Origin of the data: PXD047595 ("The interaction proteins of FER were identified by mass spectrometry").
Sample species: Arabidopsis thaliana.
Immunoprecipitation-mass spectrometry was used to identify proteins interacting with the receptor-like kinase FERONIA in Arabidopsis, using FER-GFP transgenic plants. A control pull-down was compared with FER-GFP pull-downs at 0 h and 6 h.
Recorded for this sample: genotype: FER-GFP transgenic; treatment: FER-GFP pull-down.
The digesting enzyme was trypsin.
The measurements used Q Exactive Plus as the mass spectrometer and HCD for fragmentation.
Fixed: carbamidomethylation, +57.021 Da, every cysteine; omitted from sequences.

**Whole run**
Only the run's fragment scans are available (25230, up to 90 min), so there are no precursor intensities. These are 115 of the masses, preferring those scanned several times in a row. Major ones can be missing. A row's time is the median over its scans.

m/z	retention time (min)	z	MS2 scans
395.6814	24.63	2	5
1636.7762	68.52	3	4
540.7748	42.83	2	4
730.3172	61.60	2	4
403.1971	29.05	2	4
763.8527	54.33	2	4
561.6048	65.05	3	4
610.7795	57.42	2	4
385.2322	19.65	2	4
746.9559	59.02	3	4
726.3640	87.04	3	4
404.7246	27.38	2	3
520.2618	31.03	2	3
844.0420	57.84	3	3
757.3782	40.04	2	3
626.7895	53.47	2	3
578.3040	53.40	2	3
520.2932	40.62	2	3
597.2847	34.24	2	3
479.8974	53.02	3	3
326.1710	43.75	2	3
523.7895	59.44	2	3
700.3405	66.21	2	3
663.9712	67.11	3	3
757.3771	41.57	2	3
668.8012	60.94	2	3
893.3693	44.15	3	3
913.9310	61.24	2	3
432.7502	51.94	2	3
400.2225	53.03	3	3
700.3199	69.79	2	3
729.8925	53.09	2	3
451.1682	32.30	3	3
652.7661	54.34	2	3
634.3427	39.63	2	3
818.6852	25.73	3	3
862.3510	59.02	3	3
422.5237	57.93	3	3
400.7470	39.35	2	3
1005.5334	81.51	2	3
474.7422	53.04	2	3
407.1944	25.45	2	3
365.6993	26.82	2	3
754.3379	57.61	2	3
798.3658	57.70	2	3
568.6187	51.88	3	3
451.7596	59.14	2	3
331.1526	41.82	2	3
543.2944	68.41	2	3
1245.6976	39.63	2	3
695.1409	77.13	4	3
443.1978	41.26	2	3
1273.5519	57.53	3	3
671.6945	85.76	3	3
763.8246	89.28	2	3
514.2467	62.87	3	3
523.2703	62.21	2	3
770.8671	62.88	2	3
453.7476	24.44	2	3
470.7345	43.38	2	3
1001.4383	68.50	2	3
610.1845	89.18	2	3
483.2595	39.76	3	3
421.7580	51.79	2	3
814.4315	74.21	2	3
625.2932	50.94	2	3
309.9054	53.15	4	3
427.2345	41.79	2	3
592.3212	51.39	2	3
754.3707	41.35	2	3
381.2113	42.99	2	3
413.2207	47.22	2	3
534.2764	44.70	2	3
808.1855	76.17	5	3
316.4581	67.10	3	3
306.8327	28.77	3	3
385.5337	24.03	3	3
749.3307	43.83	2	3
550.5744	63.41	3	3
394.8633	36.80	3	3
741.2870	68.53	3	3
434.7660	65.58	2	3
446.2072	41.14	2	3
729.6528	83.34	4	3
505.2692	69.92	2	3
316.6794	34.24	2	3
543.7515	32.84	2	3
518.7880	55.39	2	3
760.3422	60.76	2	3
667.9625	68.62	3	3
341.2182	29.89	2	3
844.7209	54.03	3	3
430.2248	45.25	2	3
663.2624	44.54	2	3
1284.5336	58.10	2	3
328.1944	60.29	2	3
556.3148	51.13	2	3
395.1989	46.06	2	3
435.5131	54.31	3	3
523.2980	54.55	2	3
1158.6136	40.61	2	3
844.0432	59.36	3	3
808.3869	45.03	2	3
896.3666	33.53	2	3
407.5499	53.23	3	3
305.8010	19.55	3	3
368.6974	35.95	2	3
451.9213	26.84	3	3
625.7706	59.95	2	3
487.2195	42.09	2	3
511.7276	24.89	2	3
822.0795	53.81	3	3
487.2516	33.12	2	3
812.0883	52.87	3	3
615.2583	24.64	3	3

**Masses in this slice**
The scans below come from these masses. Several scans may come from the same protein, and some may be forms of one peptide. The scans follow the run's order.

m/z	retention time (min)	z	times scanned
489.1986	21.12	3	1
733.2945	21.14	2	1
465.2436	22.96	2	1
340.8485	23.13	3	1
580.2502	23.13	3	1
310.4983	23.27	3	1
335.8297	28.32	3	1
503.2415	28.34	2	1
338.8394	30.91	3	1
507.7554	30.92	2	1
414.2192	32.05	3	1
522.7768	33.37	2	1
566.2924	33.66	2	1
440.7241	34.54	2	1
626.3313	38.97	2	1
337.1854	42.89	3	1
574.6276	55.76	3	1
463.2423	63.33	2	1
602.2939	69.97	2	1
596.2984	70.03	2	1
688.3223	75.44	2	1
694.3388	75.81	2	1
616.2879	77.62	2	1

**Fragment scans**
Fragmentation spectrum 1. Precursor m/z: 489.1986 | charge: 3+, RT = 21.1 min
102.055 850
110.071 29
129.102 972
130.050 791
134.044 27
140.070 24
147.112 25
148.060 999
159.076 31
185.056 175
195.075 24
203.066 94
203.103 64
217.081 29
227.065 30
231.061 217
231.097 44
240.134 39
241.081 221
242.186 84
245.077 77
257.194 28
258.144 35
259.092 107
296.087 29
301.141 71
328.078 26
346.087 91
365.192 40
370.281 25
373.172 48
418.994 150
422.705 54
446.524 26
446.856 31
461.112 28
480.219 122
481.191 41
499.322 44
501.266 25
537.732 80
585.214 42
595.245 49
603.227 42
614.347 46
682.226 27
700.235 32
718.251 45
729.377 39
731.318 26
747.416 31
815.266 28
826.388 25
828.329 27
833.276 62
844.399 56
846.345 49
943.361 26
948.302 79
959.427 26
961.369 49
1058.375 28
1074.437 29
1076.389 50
Sequences that fit:
#1 LKKEDDDDDDEE (prob. 0.99)
From: Water stress and hypersensitive response domain-containing protein (AXX17_At2g41600, A0A178VUS5)
Explained peaks: 102.06 -> immonium E, 130.05 -> y1-H2O+, 148.06 -> y1+, 242.19 -> b2+, 259.09 -> y2-H2O+, 346.09 -> int. DDD, 365.19 -> b6++, 370.28 -> b3+, 373.17 -> int. KED, 422.71 -> b7++, 461.11 -> int. DDDD, 480.22 -> b8++, 499.32 -> b4+, 501.27 -> int. KKED, 537.73 -> b9++, 595.25 -> b10++, 614.35 -> b5+, 729.38 -> b6+, 826.39 -> b7-H2O+, 844.40 -> b7+, 959.43 -> b8+

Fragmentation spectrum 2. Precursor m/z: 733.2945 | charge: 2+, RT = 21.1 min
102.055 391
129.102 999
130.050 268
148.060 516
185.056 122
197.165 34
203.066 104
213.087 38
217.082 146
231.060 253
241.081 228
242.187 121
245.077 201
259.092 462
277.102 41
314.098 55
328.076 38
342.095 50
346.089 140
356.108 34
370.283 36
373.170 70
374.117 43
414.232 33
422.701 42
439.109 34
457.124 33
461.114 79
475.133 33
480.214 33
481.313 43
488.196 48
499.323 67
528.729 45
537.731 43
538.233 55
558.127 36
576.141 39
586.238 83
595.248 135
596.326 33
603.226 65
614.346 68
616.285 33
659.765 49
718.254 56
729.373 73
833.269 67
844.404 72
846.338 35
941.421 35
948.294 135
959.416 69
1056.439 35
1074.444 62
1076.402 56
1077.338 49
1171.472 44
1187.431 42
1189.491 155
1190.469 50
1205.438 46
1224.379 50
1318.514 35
The same neutral mass as scan 1, in a different charge state and at about the same time. The peaks in common include scan 1's b6+, b7+, b7++, b8+, b8++, b9++, b10++ and y1+.
Sequences that fit:
#1 LKKEDDDDDDEE (prob. 0.99)
From: Water stress and hypersensitive response domain-containing protein (AXX17_At2g41600, A0A178VUS5)
Explained peaks: 102.06 -> immonium E, 130.05 -> y1-H2O+, 148.06 -> y1+, 203.07 -> int. DD-CO, 217.08 -> int. ED-CO, 231.06 -> int. DD, 242.19 -> b2+, 245.08 -> int. ED, 259.09 -> y2-H2O+, 277.10 -> y2+, 346.09 -> int. DDD, 370.28 -> b3+, 373.17 -> int. KED, 374.12 -> y3-H2O+, 422.70 -> b7++, 461.11 -> int. DDDD, 475.13 -> int. EDDD, 480.21 -> b8++, 481.31 -> b4-H2O+, 488.20 -> int. KEDD, 499.32 -> b4+, 528.73 -> b9-H2O++, 537.73 -> b9++, 538.23 -> b9++ M+1, 586.24 -> b10-H2O++, 595.25 -> b10++, 614.35 -> b5+, 659.77 -> b11++, 729.37 -> b6+, 844.40 -> b7+, 941.42 -> b8-H2O+, 959.42 -> b8+, 1056.44 -> b9-H2O+, 1074.44 -> b9+, 1171.47 -> b10-H2O+, 1189.49 -> b10+, 1224.38 -> y10+, 1318.51 -> b11+

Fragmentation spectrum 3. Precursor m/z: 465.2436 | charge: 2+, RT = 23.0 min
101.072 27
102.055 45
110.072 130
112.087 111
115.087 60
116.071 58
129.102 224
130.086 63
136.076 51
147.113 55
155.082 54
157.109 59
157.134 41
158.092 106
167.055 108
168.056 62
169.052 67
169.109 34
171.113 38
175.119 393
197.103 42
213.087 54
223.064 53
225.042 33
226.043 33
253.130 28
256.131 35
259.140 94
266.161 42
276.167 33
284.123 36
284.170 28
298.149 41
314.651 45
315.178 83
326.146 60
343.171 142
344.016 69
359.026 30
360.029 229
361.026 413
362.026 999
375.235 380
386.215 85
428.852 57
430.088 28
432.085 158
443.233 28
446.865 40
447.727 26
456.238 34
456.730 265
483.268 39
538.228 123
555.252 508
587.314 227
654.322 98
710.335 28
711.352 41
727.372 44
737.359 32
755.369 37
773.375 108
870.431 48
Sequences that fit:
#1 RGEPDVTR (prob. 0.99)
From: Serine/threonine-protein phosphatase PP2A-3 catalytic subunit (PP2A3, Q07100) (or a close relative)
Explained peaks: 102.06 -> immonium E, 112.09 -> immonium R-NH3, 157.11 -> y1-H2O+, 158.09 -> y1-NH3+, 175.12 -> y1+, 197.10 -> b2-NH3+, 213.09 -> int. PD, 259.14 -> y2-NH3+, 276.17 -> y2+, 284.12 -> int. GEP, 315.18 -> a3+, 326.15 -> b3-NH3+, 343.17 -> b3+, 375.24 -> y3+, 456.24 -> parent-H2O++, 456.73 -> parent-NH3++, 538.23 -> b5-NH3+, 555.25 -> b5+, 587.31 -> y5+, 654.32 -> b6+, 727.37 -> a7+, 737.36 -> b7-H2O+, 755.37 -> b7+, 773.38 -> y7+

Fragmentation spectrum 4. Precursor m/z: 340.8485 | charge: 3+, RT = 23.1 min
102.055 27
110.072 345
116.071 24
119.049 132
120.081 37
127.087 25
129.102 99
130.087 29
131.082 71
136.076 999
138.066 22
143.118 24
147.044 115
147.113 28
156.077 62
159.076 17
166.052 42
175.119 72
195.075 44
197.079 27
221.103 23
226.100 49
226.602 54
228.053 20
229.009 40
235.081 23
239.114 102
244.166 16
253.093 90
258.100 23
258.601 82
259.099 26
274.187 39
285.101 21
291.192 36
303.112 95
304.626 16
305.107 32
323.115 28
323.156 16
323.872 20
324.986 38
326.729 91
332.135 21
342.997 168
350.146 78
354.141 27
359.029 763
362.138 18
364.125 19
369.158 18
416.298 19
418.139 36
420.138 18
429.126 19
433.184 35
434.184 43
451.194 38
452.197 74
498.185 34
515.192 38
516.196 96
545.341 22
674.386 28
Sequences that fit:
#1 SASTEEIKR (prob. 0.90)
From: Regulator of chromosome condensation (RCC1) family protein (At5g11580, A0A654G0U8)
Explained peaks: 102.06 -> immonium E, 131.08 -> a2+, 159.08 -> b2+, 175.12 -> y1+, 416.30 -> y3+, 545.34 -> y4+, 674.39 -> y5+

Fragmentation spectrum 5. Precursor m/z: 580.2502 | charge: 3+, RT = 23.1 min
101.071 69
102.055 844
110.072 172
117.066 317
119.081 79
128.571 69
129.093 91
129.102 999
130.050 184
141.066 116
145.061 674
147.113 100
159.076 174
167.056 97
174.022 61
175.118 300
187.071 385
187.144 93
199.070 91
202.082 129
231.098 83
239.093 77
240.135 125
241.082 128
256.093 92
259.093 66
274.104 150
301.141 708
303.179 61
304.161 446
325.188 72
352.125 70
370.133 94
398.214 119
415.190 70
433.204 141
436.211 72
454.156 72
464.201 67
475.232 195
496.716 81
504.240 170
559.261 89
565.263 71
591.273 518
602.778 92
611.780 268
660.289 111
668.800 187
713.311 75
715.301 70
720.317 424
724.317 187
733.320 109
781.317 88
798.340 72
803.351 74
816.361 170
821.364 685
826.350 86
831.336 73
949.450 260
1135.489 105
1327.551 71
Sequences that fit:
#1 SGEENSGEKTESAEER (prob. 0.99)
From: Probable methyltransferase PMT24 (At1g29470, Q6NPR7)
Explained peaks: 102.06 -> immonium E, 117.07 -> a2+, 141.07 -> int. SA-H2O, 145.06 -> b2+, 159.08 -> int. SA, 175.12 -> y1+, 187.07 -> int. GE, 202.08 -> int. NS, 231.10 -> int. TE, 241.08 -> int. EE-H2O, 256.09 -> b3-H2O+, 259.09 -> int. EE, 274.10 -> b3+, 304.16 -> y2+, 415.19 -> y3-H2O+, 433.20 -> y3+, 475.23 -> y8++, 504.24 -> y4+, 559.26 -> y10-H2O++, 591.27 -> y5+, 602.78 -> y11-H2O++, 611.78 -> y11++, 660.29 -> y12-NH3++, 668.80 -> y12++, 720.32 -> y6+, 724.32 -> y13-H2O++, 733.32 -> y13++, 803.35 -> y7-H2O+, 821.36 -> y7+, 826.35 -> y15++, 949.45 -> y8+

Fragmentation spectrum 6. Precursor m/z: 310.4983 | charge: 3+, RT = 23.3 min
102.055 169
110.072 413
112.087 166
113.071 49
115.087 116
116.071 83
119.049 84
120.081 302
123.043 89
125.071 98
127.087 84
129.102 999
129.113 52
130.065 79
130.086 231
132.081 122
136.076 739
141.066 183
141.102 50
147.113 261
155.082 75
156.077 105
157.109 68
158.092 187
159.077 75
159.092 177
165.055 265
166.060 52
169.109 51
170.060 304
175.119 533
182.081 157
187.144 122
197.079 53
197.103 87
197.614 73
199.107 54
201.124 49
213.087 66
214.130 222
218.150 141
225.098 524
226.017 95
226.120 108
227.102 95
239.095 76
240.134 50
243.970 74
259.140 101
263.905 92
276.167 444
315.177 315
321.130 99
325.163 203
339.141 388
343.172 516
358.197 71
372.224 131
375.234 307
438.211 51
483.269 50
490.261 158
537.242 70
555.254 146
Same neutral mass as scan 3, at another charge and at about the same time. Recurring here: scan 3's b3+, b5+, y1+, y2+ and y3+.
Sequences that fit:
#1 RGEPDVTR (prob. 0.99)
From: Serine/threonine-protein phosphatase PP2A-3 catalytic subunit (PP2A3, Q07100) (or a close relative)
Explained peaks: 102.06 -> immonium E, 112.09 -> immonium R-NH3, 129.11 -> a1+, 157.11 -> y1-H2O+, 158.09 -> y1-NH3+, 175.12 -> y1+, 197.10 -> b2-NH3+, 214.13 -> b2+, 259.14 -> y2-NH3+, 276.17 -> y2+, 315.18 -> a3+, 325.16 -> b3-H2O+, 343.17 -> b3+, 375.23 -> y3+, 490.26 -> y4+, 537.24 -> b5-H2O+, 555.25 -> b5+

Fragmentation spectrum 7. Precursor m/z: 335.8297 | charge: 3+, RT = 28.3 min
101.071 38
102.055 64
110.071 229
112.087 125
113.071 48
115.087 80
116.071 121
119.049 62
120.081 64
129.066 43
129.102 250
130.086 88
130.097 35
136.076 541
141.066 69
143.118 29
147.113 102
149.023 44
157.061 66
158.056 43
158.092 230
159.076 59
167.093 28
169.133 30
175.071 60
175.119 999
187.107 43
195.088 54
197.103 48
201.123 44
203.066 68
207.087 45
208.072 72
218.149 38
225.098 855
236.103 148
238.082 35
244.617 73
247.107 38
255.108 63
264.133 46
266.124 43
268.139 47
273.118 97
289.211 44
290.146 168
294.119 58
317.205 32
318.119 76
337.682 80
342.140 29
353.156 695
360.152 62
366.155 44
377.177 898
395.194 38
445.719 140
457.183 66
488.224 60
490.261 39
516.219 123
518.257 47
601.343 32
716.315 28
Sequences that fit:
#1 SHQYISDR (prob. 0.99)
From: Chaperone protein ClpC2, chloroplastic (CLPC2, Q9SXJ7)
Explained peaks: 101.07 -> immonium Q, 110.07 -> immonium H, 112.09 -> immonium R-NH3, 136.08 -> immonium Y, 158.09 -> y1-NH3+, 175.07 -> int. SD-CO, 175.12 -> y1+, 197.10 -> a2+, 201.12 -> int. IS, 203.07 -> int. SD, 207.09 -> b2-H2O+, 225.10 -> b2+, 266.12 -> int. HQ, 273.12 -> y2-NH3+, 290.15 -> y2+, 353.16 -> b3+, 360.15 -> y3-NH3+, 377.18 -> y3+, 488.22 -> a4+, 490.26 -> y4+, 516.22 -> b4+

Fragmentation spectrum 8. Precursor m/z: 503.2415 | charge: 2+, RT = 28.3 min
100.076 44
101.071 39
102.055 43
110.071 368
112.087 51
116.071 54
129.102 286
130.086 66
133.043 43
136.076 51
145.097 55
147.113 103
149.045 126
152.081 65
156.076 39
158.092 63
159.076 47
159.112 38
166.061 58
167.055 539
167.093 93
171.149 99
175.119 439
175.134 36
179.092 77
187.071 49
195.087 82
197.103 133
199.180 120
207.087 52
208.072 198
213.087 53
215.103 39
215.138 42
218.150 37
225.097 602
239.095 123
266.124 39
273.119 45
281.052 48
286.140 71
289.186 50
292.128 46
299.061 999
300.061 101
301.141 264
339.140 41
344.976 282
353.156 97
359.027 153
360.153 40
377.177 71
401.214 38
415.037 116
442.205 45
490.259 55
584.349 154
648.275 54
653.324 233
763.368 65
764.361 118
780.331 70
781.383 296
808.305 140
Same neutral mass as scan 7, at another charge and at about the same time. Shared peaks include scan 7's b2+, b3+, y1+, y3+ and y4+.
Sequences that fit:
#1 SHQYISDR (prob. 0.99)
From: Chaperone protein ClpC2, chloroplastic (CLPC2, Q9SXJ7)
Explained peaks: 101.07 -> immonium Q, 110.07 -> immonium H, 112.09 -> immonium R-NH3, 136.08 -> immonium Y, 158.09 -> y1-NH3+, 175.12 -> y1+, 197.10 -> a2+, 207.09 -> b2-H2O+, 225.10 -> b2+, 273.12 -> y2-NH3+, 353.16 -> b3+, 360.15 -> y3-NH3+, 377.18 -> y3+, 490.26 -> y4+, 653.32 -> y5+, 763.37 -> y6-H2O+, 764.36 -> y6-NH3+, 781.38 -> y6+

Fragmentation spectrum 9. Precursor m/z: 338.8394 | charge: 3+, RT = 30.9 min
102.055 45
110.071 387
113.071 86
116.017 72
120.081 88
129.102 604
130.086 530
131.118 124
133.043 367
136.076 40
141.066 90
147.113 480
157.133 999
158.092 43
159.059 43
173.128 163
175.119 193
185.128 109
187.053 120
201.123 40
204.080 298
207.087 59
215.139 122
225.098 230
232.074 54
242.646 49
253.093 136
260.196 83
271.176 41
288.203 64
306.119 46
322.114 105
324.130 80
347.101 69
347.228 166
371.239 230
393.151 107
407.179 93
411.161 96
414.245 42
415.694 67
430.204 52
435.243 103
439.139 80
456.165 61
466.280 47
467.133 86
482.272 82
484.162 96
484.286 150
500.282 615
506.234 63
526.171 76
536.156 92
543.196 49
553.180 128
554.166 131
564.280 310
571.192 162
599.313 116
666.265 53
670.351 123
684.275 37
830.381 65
Sequences that fit:
#1 ALCADHSIK (prob. 0.99)
From: Small ribosomal subunit protein eS12y (RPS12C, Q9SKZ3)
Explained peaks: 110.07 -> immonium H, 129.10 -> y1-H2O+, 130.09 -> y1-NH3+, 133.04 -> immonium C(cam), 147.11 -> y1+, 157.13 -> a2+, 185.13 -> b2+, 242.65 -> y4++, 260.20 -> y2+, 324.13 -> int. ADH, 347.10 -> int. CAD, 347.23 -> y3+, 407.18 -> y7-NH3++, 411.16 -> int. ADHS, 415.69 -> y7++, 466.28 -> y4-H2O+, 484.16 -> int. CADH, 484.29 -> y4+, 599.31 -> y5+, 670.35 -> y6+, 830.38 -> y7+

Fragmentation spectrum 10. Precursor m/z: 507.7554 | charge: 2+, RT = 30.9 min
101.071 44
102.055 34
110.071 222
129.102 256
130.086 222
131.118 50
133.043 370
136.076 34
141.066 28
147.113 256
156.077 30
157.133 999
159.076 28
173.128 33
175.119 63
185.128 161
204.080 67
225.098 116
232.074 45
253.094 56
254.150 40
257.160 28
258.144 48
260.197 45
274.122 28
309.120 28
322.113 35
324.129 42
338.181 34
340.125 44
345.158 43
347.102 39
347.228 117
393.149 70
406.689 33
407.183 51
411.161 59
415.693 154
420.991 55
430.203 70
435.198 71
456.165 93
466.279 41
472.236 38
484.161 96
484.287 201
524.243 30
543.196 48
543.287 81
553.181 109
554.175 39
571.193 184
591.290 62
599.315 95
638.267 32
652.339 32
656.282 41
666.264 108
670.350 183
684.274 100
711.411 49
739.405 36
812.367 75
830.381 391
The same neutral mass as scan 9, at another charge and at about the same time. Recurring here: scan 9's y1+, y2+, y3+, y4+, y5+, y6+, y7+ and y7++.
Sequences that fit:
#1 ALCADHSIK (prob. 0.99)
From: Small ribosomal subunit protein eS12y (RPS12C, Q9SKZ3)
Explained peaks: 110.07 -> immonium H, 129.10 -> y1-H2O+, 130.09 -> y1-NH3+, 133.04 -> immonium C(cam), 147.11 -> y1+, 157.13 -> a2+, 185.13 -> b2+, 204.08 -> int. CA-CO, 225.10 -> int. HS, 232.07 -> int. CA, 253.09 -> int. DH, 260.20 -> y2+, 274.12 -> int. LC, 322.11 -> int. DHS-H2O, 324.13 -> int. ADH, 338.18 -> int. HSI, 340.13 -> int. DHS, 345.16 -> b3+, 347.10 -> int. CAD, 347.23 -> y3+, 406.69 -> y7-H2O++, 407.18 -> y7-NH3++, 411.16 -> int. ADHS, 415.69 -> y7++, 466.28 -> y4-H2O+, 472.24 -> y8++, 484.16 -> int. CADH, 484.29 -> y4+, 599.32 -> y5+, 652.34 -> y6-H2O+, 670.35 -> y6+, 812.37 -> y7-H2O+, 830.38 -> y7+

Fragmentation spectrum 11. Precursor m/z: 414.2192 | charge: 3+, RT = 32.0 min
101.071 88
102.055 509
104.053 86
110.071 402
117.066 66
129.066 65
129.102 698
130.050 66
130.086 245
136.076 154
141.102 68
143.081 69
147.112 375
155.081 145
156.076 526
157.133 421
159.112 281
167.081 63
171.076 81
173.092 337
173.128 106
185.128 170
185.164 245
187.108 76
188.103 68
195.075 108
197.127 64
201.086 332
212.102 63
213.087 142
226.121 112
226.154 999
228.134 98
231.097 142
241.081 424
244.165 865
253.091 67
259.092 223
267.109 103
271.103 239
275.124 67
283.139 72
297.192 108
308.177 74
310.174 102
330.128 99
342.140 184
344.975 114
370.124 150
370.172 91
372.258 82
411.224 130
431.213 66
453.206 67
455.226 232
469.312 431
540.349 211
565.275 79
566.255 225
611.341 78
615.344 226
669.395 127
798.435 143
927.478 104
Sequences that fit:
#1 LAEEEEAPKPK (prob. 0.99)
From: Probable elongation factor 1-gamma 1 (At1g09640, O04487)
Explained peaks: 102.06 -> immonium E, 129.10 -> y1-H2O+, 130.09 -> y1-NH3+, 147.11 -> y1+, 157.13 -> a2+, 185.13 -> b2+, 226.15 -> y2-H2O+, 244.17 -> y2+, 297.19 -> int. APK, 330.13 -> int. AEE, 372.26 -> y3+, 469.31 -> y4+, 540.35 -> y5+, 669.40 -> y6+, 798.44 -> y7+, 927.48 -> y8+

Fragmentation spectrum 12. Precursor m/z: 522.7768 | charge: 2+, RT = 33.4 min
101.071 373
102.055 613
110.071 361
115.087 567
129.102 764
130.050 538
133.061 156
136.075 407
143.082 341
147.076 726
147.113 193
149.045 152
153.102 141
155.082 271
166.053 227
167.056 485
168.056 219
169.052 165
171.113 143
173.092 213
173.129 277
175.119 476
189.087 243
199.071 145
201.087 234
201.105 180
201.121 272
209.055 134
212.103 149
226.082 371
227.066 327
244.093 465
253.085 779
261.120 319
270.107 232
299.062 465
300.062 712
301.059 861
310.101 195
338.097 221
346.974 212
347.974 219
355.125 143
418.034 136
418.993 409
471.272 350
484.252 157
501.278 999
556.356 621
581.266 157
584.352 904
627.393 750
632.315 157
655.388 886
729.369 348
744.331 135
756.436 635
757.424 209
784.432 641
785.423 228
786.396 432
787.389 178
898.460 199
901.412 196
Sequences that fit:
#1 RVSAGLAENQ (prob. 0.99)
From: Photosystem II CP47 reaction center protein (psbB, P56777)
Explained peaks: 101.07 -> immonium Q, 102.06 -> immonium E, 130.05 -> y1-NH3+, 147.08 -> y1+, 244.09 -> y2-NH3+, 261.12 -> y2+, 471.27 -> b5+, 556.36 -> a6+, 584.35 -> b6+, 627.39 -> a7+, 655.39 -> b7+, 756.44 -> a8+, 784.43 -> b8+

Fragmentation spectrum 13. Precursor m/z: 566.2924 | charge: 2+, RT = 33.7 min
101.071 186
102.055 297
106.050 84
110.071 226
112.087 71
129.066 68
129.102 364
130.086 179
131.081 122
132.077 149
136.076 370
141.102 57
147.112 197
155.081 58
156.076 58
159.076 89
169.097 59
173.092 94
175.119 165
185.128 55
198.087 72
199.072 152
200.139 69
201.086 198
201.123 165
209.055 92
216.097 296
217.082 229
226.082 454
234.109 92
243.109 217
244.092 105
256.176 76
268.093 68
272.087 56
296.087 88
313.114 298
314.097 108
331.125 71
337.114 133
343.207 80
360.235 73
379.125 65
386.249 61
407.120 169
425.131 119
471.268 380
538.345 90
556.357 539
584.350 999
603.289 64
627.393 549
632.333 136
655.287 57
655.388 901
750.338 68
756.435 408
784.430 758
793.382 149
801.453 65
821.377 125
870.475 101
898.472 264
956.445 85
Compared with scan 12, this peptide measures about 87.03 Da heavier. The peaks in common include that scan's b5+, b6+, b7+ and b8+. Moved by the same mass: scan 12's y1+ to 234.11 (y2+ here).
Sequences that fit:
#1 RVSAGLAENQS (prob. 0.99)
From: Photosystem II CP47 reaction center protein (psbB, P56777)
Explained peaks: 101.07 -> immonium Q, 102.06 -> immonium E, 106.05 -> y1+, 112.09 -> immonium R-NH3, 216.10 -> y2-H2O+, 217.08 -> y2-NH3+, 234.11 -> y2+, 256.18 -> b2+, 331.13 -> y3-NH3+, 343.21 -> b3+, 471.27 -> b5+, 556.36 -> a6+, 584.35 -> b6+, 627.39 -> a7+, 655.39 -> b7+, 756.44 -> a8+, 784.43 -> b8+, 870.48 -> a9+, 898.47 -> b9+

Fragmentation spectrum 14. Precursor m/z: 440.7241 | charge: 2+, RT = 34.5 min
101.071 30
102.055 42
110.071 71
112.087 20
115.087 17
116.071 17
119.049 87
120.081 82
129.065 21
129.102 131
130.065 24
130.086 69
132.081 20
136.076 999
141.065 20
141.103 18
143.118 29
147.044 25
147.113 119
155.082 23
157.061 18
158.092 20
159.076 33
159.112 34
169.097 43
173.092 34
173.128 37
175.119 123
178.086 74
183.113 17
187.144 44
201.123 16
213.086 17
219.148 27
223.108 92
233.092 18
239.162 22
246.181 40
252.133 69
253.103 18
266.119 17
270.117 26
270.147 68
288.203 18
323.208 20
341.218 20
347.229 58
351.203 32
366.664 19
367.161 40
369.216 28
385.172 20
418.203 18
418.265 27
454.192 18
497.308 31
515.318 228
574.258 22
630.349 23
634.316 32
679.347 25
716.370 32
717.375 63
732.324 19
Sequences that fit:
#1 YSDPATVK (prob. 0.99)
From: Photosystem II CP47 reaction center protein (psbB, P56777)
Explained peaks: 129.10 -> y1-H2O+, 130.09 -> y1-NH3+, 136.08 -> immonium Y, 141.10 -> int. PA-CO, 147.11 -> y1+, 155.08 -> int. AT-H2O, 169.10 -> int. PA, 173.09 -> int. AT, 201.12 -> y4-NH3++, 213.09 -> int. DP, 223.11 -> a2+, 233.09 -> b2-H2O+, 246.18 -> y2+, 252.13 -> int. PAT-H2O, 270.15 -> int. PAT, 347.23 -> y3+, 385.17 -> int. DPAT, 418.27 -> y4+, 497.31 -> y5-H2O+, 515.32 -> y5+, 630.35 -> y6+, 717.38 -> y7+

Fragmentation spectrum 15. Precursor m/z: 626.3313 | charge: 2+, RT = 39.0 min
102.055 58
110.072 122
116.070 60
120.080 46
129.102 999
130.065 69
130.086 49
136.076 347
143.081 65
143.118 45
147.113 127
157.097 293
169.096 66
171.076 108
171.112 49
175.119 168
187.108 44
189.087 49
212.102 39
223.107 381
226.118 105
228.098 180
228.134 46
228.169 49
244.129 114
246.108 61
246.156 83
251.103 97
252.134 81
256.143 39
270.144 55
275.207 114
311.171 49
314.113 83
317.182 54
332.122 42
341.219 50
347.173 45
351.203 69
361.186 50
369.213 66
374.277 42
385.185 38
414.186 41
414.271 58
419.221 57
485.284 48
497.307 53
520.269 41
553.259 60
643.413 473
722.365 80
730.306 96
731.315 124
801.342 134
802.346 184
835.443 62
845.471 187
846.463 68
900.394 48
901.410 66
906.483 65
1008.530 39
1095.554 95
Sequences that fit:
#1 GVSYSDPATVKK (prob. 0.99)
From: Photosystem II CP47 reaction center protein (psbB, P56777)
Explained peaks: 129.10 -> a2+, 130.09 -> y1-NH3+, 136.08 -> immonium Y, 147.11 -> y1+, 157.10 -> b2+, 169.10 -> int. PA, 187.11 -> int. VS, 223.11 -> int. SY-CO, 226.12 -> b3-H2O+, 228.17 -> int. VK, 244.13 -> b3+, 251.10 -> int. SY, 252.13 -> int. PAT-H2O, 270.14 -> int. PAT, 275.21 -> y2+, 369.21 -> int. PATV, 374.28 -> y3+, 497.31 -> int. PATVK, 643.41 -> y6+, 845.47 -> y8+, 1008.53 -> y9+

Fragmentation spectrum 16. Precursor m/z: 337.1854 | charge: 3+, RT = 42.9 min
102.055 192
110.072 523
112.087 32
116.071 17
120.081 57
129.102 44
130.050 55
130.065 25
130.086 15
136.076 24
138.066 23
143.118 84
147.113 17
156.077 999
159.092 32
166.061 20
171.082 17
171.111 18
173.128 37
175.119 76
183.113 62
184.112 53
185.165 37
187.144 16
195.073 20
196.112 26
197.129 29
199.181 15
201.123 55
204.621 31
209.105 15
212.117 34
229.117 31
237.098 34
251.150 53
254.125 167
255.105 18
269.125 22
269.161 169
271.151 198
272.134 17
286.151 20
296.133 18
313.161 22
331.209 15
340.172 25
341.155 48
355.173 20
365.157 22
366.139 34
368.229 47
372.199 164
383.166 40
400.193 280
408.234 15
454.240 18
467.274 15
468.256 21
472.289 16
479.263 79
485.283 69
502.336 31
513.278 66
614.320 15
Sequences that fit:
#1 NRELEVIH (prob. 0.99)
From: Chlorophyll a-b binding protein 2, chloroplastic (LHCB1.1, P0CJ48) (or a close relative)
Explained peaks: 102.06 -> immonium E, 110.07 -> immonium H, 112.09 -> immonium R-NH3, 138.07 -> y1-H2O+, 156.08 -> y1+, 201.12 -> int. EV-CO, 229.12 -> int. EV, 251.15 -> y2-H2O+, 254.13 -> b2-NH3+, 269.16 -> y2+, 271.15 -> b2+, 286.15 -> int. RE, 368.23 -> y3+, 372.20 -> a3+, 383.17 -> b3-NH3+, 400.19 -> b3+, 479.26 -> y4-H2O+, 485.28 -> a4+, 513.28 -> b4+

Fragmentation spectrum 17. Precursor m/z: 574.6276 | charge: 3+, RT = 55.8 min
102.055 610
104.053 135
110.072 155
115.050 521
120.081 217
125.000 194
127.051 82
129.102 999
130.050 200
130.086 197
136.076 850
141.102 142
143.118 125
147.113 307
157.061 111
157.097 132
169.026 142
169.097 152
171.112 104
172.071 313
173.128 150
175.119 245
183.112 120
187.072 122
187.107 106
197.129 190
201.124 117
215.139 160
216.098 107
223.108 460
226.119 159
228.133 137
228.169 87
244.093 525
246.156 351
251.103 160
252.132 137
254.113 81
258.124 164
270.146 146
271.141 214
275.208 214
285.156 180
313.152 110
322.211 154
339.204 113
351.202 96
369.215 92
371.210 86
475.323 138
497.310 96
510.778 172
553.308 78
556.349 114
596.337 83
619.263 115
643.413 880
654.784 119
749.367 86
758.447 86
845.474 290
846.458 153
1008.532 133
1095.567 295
Against scan 15, this peptide measures about 470.21 Da heavier. Recurring here: that scan's y1+, y2+, y6+, y8+ and y9+.
Sequences that fit:
#1 GGELNGVSYSDPATVKK (prob. 0.99)
From: Photosystem II CP47 reaction center protein (psbB, P56777)
Explained peaks: 102.06 -> immonium E, 115.05 -> b2+, 129.10 -> y1-H2O+, 130.09 -> y1-NH3+, 136.08 -> immonium Y, 147.11 -> y1+, 216.10 -> a3+, 244.09 -> b3+, 252.13 -> int. PAT-H2O, 270.15 -> int. PAT, 271.14 -> int. NGV, 275.21 -> y2+, 285.16 -> int. LNG, 322.21 -> y6++, 369.22 -> int. PATV, 371.21 -> y7-NH3++, 475.32 -> y4+, 497.31 -> int. PATVK, 643.41 -> y6+, 758.45 -> y7+, 845.47 -> y8+, 1008.53 -> y9+, 1095.57 -> y10+

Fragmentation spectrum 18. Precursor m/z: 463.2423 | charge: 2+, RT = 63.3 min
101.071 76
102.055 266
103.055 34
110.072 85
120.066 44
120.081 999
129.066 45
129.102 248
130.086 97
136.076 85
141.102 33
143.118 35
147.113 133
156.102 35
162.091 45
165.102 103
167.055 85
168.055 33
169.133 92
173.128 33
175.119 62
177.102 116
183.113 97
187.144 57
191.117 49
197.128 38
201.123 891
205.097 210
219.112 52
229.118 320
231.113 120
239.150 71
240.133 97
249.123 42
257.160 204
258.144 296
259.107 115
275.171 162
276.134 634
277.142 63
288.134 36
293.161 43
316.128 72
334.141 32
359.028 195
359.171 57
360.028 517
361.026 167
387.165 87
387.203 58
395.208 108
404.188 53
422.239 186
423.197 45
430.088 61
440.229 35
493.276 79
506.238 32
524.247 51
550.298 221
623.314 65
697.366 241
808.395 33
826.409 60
Sequences that fit:
#1 VEFGAFQK (prob. 0.99)
From: Photosystem II CP47 reaction center protein (psbB, P56777)
Explained peaks: 101.07 -> immonium Q, 102.06 -> immonium E, 120.08 -> immonium F, 129.07 -> int. GA, 129.10 -> y1-H2O+, 130.09 -> y1-NH3+, 147.11 -> y1+, 177.10 -> int. FG-CO, 191.12 -> int. AF-CO, 201.12 -> a2+, 205.10 -> int. FG, 219.11 -> int. AF, 229.12 -> b2+, 257.16 -> y2-H2O+, 258.14 -> y2-NH3+, 275.17 -> y2+, 276.13 -> int. FQ, 316.13 -> int. EFG-H2O, 334.14 -> int. EFG, 422.24 -> y3+, 493.28 -> y4+, 550.30 -> y5+, 697.37 -> y6+, 808.40 -> y7-H2O+, 826.41 -> y7+

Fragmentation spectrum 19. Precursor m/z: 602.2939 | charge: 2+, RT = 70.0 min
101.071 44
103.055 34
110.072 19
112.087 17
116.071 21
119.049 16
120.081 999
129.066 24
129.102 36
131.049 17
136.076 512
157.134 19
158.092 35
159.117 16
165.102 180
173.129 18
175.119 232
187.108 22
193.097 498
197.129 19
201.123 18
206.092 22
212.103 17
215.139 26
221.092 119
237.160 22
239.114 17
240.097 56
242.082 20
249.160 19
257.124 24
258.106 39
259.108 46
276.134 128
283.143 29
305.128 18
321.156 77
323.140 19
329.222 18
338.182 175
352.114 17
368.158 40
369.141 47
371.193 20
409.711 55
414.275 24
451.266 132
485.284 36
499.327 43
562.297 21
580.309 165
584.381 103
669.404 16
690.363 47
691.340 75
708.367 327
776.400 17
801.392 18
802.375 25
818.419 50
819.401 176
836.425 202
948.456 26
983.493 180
Sequences that fit:
#1 GYFQQEIYR (prob. 0.99)
From: Photosystem II CP47 reaction center protein (psbB, P56777)
Explained peaks: 101.07 -> immonium Q, 112.09 -> immonium R-NH3, 120.08 -> immonium F, 136.08 -> immonium Y, 158.09 -> y1-NH3+, 175.12 -> y1+, 193.10 -> a2+, 221.09 -> b2+, 240.10 -> int. QE-H2O, 257.12 -> int. QQ, 258.11 -> int. QE, 276.13 -> int. FQ, 321.16 -> y2-NH3+, 338.18 -> y2+, 368.16 -> b3+, 371.19 -> int. QEI, 409.71 -> y6-H2O++, 451.27 -> y3+, 562.30 -> y4-H2O+, 580.31 -> y4+, 690.36 -> y5-H2O+, 691.34 -> y5-NH3+, 708.37 -> y5+, 818.42 -> y6-H2O+, 819.40 -> y6-NH3+, 836.43 -> y6+, 983.49 -> y7+

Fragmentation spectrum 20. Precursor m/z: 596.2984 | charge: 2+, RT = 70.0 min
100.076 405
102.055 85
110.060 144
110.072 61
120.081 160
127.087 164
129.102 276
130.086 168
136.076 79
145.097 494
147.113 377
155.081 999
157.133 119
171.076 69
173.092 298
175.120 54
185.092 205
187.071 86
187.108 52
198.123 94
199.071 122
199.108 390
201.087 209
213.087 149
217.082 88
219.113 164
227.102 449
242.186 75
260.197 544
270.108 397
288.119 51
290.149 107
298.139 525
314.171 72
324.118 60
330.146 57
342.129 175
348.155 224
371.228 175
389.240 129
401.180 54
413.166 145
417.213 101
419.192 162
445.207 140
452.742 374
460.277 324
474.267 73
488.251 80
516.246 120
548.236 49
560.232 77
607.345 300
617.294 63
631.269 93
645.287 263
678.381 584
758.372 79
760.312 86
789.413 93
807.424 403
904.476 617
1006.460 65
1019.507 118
Sequences that fit:
#1 ATDPEAFAELK (prob. 0.99)
From: Chlorophyll a-b binding protein 2, chloroplastic (LHCB1.1, P0CJ48) (or a close relative)
Explained peaks: 102.06 -> immonium E, 120.08 -> immonium F, 129.10 -> y1-H2O+, 130.09 -> y1-NH3+, 145.10 -> a2+, 147.11 -> y1+, 155.08 -> b2-H2O+, 173.09 -> b2+, 185.09 -> int. DP-CO, 199.07 -> int. TD-H2O, 199.11 -> int. PE-CO, 201.09 -> int. EA, 213.09 -> int. DP, 217.08 -> int. TD, 219.11 -> int. AF, 227.10 -> int. PE, 242.19 -> y2-H2O+, 260.20 -> y2+, 270.11 -> b3-H2O+, 288.12 -> b3+, 290.15 -> int. AFA, 298.14 -> int. PEA, 314.17 -> int. AEL, 324.12 -> int. DPE-H2O, 330.15 -> int. EAF-H2O, 342.13 -> int. DPE, 348.16 -> int. EAF, 371.23 -> y3-H2O+, 389.24 -> y3+, 413.17 -> int. DPEA, 419.19 -> int. EAFA, 445.21 -> int. PEAF, 452.74 -> y8++, 460.28 -> y4+, 516.25 -> int. PEAFA, 607.35 -> y5+, 645.29 -> int. PEAFAE, 678.38 -> y6+, 789.41 -> y7-H2O+, 807.42 -> y7+, 904.48 -> y8+, 1019.51 -> y9+

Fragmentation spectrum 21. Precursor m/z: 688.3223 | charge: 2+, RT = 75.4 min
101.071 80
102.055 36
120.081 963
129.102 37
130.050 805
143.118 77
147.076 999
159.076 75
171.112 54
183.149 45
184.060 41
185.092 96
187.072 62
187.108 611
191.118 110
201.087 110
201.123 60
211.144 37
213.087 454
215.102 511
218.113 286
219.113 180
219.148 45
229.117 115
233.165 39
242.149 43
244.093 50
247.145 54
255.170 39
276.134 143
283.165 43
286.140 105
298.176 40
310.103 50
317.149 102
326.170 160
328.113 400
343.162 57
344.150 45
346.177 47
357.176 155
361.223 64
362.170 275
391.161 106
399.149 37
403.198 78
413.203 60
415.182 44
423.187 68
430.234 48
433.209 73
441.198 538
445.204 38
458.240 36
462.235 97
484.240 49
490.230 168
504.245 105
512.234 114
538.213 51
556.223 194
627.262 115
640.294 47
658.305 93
Sequences that fit:
#1 DVFAGIDPDLDAQ (prob. 0.99)
From: Photosystem II CP47 reaction center protein (psbB, P56777)
Explained peaks: 101.07 -> immonium Q, 120.08 -> immonium F, 130.05 -> y1-NH3+, 143.12 -> int. GI-CO, 147.08 -> y1+, 159.08 -> int. DA-CO, 171.11 -> int. GI, 185.09 -> int. DP-CO, 187.07 -> int. DA, 187.11 -> a2+, 191.12 -> int. FA-CO, 201.09 -> y2-NH3+, 201.12 -> int. ID-CO, 213.09 -> int. DP, 215.10 -> b2+, 218.11 -> y2+, 219.11 -> int. FA, 219.15 -> int. VF-CO, 229.12 -> int. ID, 242.15 -> int. AGI, 247.15 -> int. VF, 276.13 -> int. FAG, 286.14 -> int. GID, 326.17 -> int. IDP, 328.11 -> int. DPD, 357.18 -> int. AGID, 362.17 -> b3+, 415.18 -> int. DLDA, 433.21 -> b4+, 441.20 -> int. IDPD, 462.24 -> a5+, 490.23 -> b5+, 512.23 -> int. PDLDA, 640.29 -> y6-H2O+, 658.31 -> y6+

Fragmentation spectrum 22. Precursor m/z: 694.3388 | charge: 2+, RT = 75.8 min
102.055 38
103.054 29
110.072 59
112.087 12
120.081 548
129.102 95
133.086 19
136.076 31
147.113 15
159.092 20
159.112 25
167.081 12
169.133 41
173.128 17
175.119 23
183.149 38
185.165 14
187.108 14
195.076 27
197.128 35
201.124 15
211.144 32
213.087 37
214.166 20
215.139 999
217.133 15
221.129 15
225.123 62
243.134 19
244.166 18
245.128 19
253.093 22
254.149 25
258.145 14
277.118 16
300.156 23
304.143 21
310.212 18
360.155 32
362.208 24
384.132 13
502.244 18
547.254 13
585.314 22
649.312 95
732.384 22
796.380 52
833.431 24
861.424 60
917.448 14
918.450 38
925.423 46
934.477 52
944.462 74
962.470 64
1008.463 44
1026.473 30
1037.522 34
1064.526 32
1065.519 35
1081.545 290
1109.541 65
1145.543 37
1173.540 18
Sequences that fit:
#1 RM(ox)PTFFETFPV (prob. 0.99)
From: Photosystem II CP47 reaction center protein (psbB, P56777)
Explained peaks: 102.06 -> immonium E, 112.09 -> immonium R-NH3, 120.08 -> immonium F, 197.13 -> y2-H2O+, 215.14 -> y2+, 217.13 -> int. FP-CO, 245.13 -> int. FP, 277.12 -> int. FE, 304.14 -> b2+, 362.21 -> y3+, 502.24 -> b4+, 585.31 -> b5-CH4SO+, 649.31 -> b5+, 732.38 -> b6-CH4SO+, 796.38 -> b6+, 861.42 -> b7-CH4SO+, 925.42 -> b7+, 962.47 -> b8-CH4SO+, 1008.46 -> b8-H2O+, 1026.47 -> b8+, 1109.54 -> b9-CH4SO+, 1145.54 -> a9+, 1173.54 -> b9+

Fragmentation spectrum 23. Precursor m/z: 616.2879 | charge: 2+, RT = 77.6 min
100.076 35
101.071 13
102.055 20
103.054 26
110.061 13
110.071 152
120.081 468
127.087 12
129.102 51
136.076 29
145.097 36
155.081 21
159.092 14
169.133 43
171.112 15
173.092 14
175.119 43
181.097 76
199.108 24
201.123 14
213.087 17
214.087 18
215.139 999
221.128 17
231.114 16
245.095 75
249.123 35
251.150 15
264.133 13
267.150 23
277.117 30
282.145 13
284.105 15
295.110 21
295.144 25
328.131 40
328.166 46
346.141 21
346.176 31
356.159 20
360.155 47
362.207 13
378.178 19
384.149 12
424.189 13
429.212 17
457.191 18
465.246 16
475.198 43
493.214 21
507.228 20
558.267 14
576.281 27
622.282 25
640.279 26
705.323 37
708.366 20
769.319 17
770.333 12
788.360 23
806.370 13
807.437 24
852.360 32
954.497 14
Relative to scan 22, this peptide measures about 156.10 Da lighter. Shared peaks include that scan's y2+ and y3+. Moved by the same mass: that scan's b4+ to 346.14 (b3+ here), b5+ to 493.21 (b4+ here), b6+ to 640.28 (b5+ here), b7+ to 769.32 (b6+ here).
Sequences that fit:
#1 M(ox)PTFFETFPV (prob. 0.98)
From: Photosystem II CP47 reaction center protein (psbB, P56777)
Explained peaks: 100.08 -> y1-H2O+, 102.06 -> immonium E, 120.08 -> immonium F, 171.11 -> int. PT-CO, 181.10 -> b2-CH4SO+, 199.11 -> int. PT, 215.14 -> y2+, 221.13 -> int. TF-CO, 231.11 -> int. TF-H2O, 245.10 -> b2+, 249.12 -> int. TF, 267.15 -> int. FF-CO, 277.12 -> int. FE, 282.15 -> b3-CH4SO+, 295.14 -> int. FF, 328.13 -> b3-H2O+, 328.17 -> int. PTF-H2O, 346.14 -> b3+, 346.18 -> int. PTF, 362.21 -> y3+, 424.19 -> int. FFE, 429.21 -> b4-CH4SO+, 475.20 -> b4-H2O+, 493.21 -> b4+, 576.28 -> b5-CH4SO+, 622.28 -> int. PTFFE, 640.28 -> b5+, 705.32 -> b6-CH4SO+, 769.32 -> b6+, 806.37 -> b7-CH4SO+, 852.36 -> b7-H2O+

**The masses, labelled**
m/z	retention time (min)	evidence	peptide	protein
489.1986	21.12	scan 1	LKKEDDDDDDEE	Water stress and hypersensitive response domain-containing protein (A0A178VUS5)
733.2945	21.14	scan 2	LKKEDDDDDDEE	Water stress and hypersensitive response domain-containing protein (A0A178VUS5)
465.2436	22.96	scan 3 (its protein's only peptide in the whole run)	RGEPDVTR	PP2A3 (or a close relative) (rests on one peptide)
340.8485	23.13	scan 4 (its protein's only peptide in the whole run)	SASTEEIKR	Regulator of chromosome condensation (RCC1) family protein (A0A654G0U8) (rests on one peptide)
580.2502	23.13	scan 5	SGEENSGEKTESAEER	At1g29470
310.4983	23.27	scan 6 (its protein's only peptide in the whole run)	RGEPDVTR	PP2A3 (or a close relative) (rests on one peptide)
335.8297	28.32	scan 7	SHQYISDR	CLPC2
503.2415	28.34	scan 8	SHQYISDR	CLPC2
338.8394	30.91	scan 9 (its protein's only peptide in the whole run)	ALCADHSIK	RPS12C (rests on one peptide)
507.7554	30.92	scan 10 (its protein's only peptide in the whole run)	ALCADHSIK	RPS12C (rests on one peptide)
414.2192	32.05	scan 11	LAEEEEAPKPK	At1g09640
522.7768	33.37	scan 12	RVSAGLAENQ	psbB
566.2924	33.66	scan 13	RVSAGLAENQS	psbB
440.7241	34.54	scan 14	YSDPATVK	psbB
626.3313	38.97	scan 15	GVSYSDPATVKK	psbB
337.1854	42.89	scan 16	NRELEVIH	LHCB1.1 (or a close relative)
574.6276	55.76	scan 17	GGELNGVSYSDPATVKK	psbB
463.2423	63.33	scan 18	VEFGAFQK	psbB
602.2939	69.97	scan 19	GYFQQEIYR	psbB
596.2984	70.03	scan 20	ATDPEAFAELK	LHCB1.1 (or a close relative)
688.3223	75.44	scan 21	DVFAGIDPDLDAQ	psbB
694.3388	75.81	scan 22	RM(ox)PTFFETFPV	psbB
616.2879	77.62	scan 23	M(ox)PTFFETFPV	psbB

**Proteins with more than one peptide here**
- Scans 12, 13, 14, 15, 17, 18, 19, 21, 22 and 23: 10 peptides of Photosystem II CP47 reaction center protein (psbB, P56777). These scans cover residues 278-297, 358-368, 403-419 and 477-497 of its 508 residues.
- Scans 16 and 20: 2 peptides of Chlorophyll a-b binding protein 2, chloroplastic (LHCB1.1, P0CJ48). These scans cover residues 95-102 and 202-212 of its 267 residues. Each could also come from a close relative.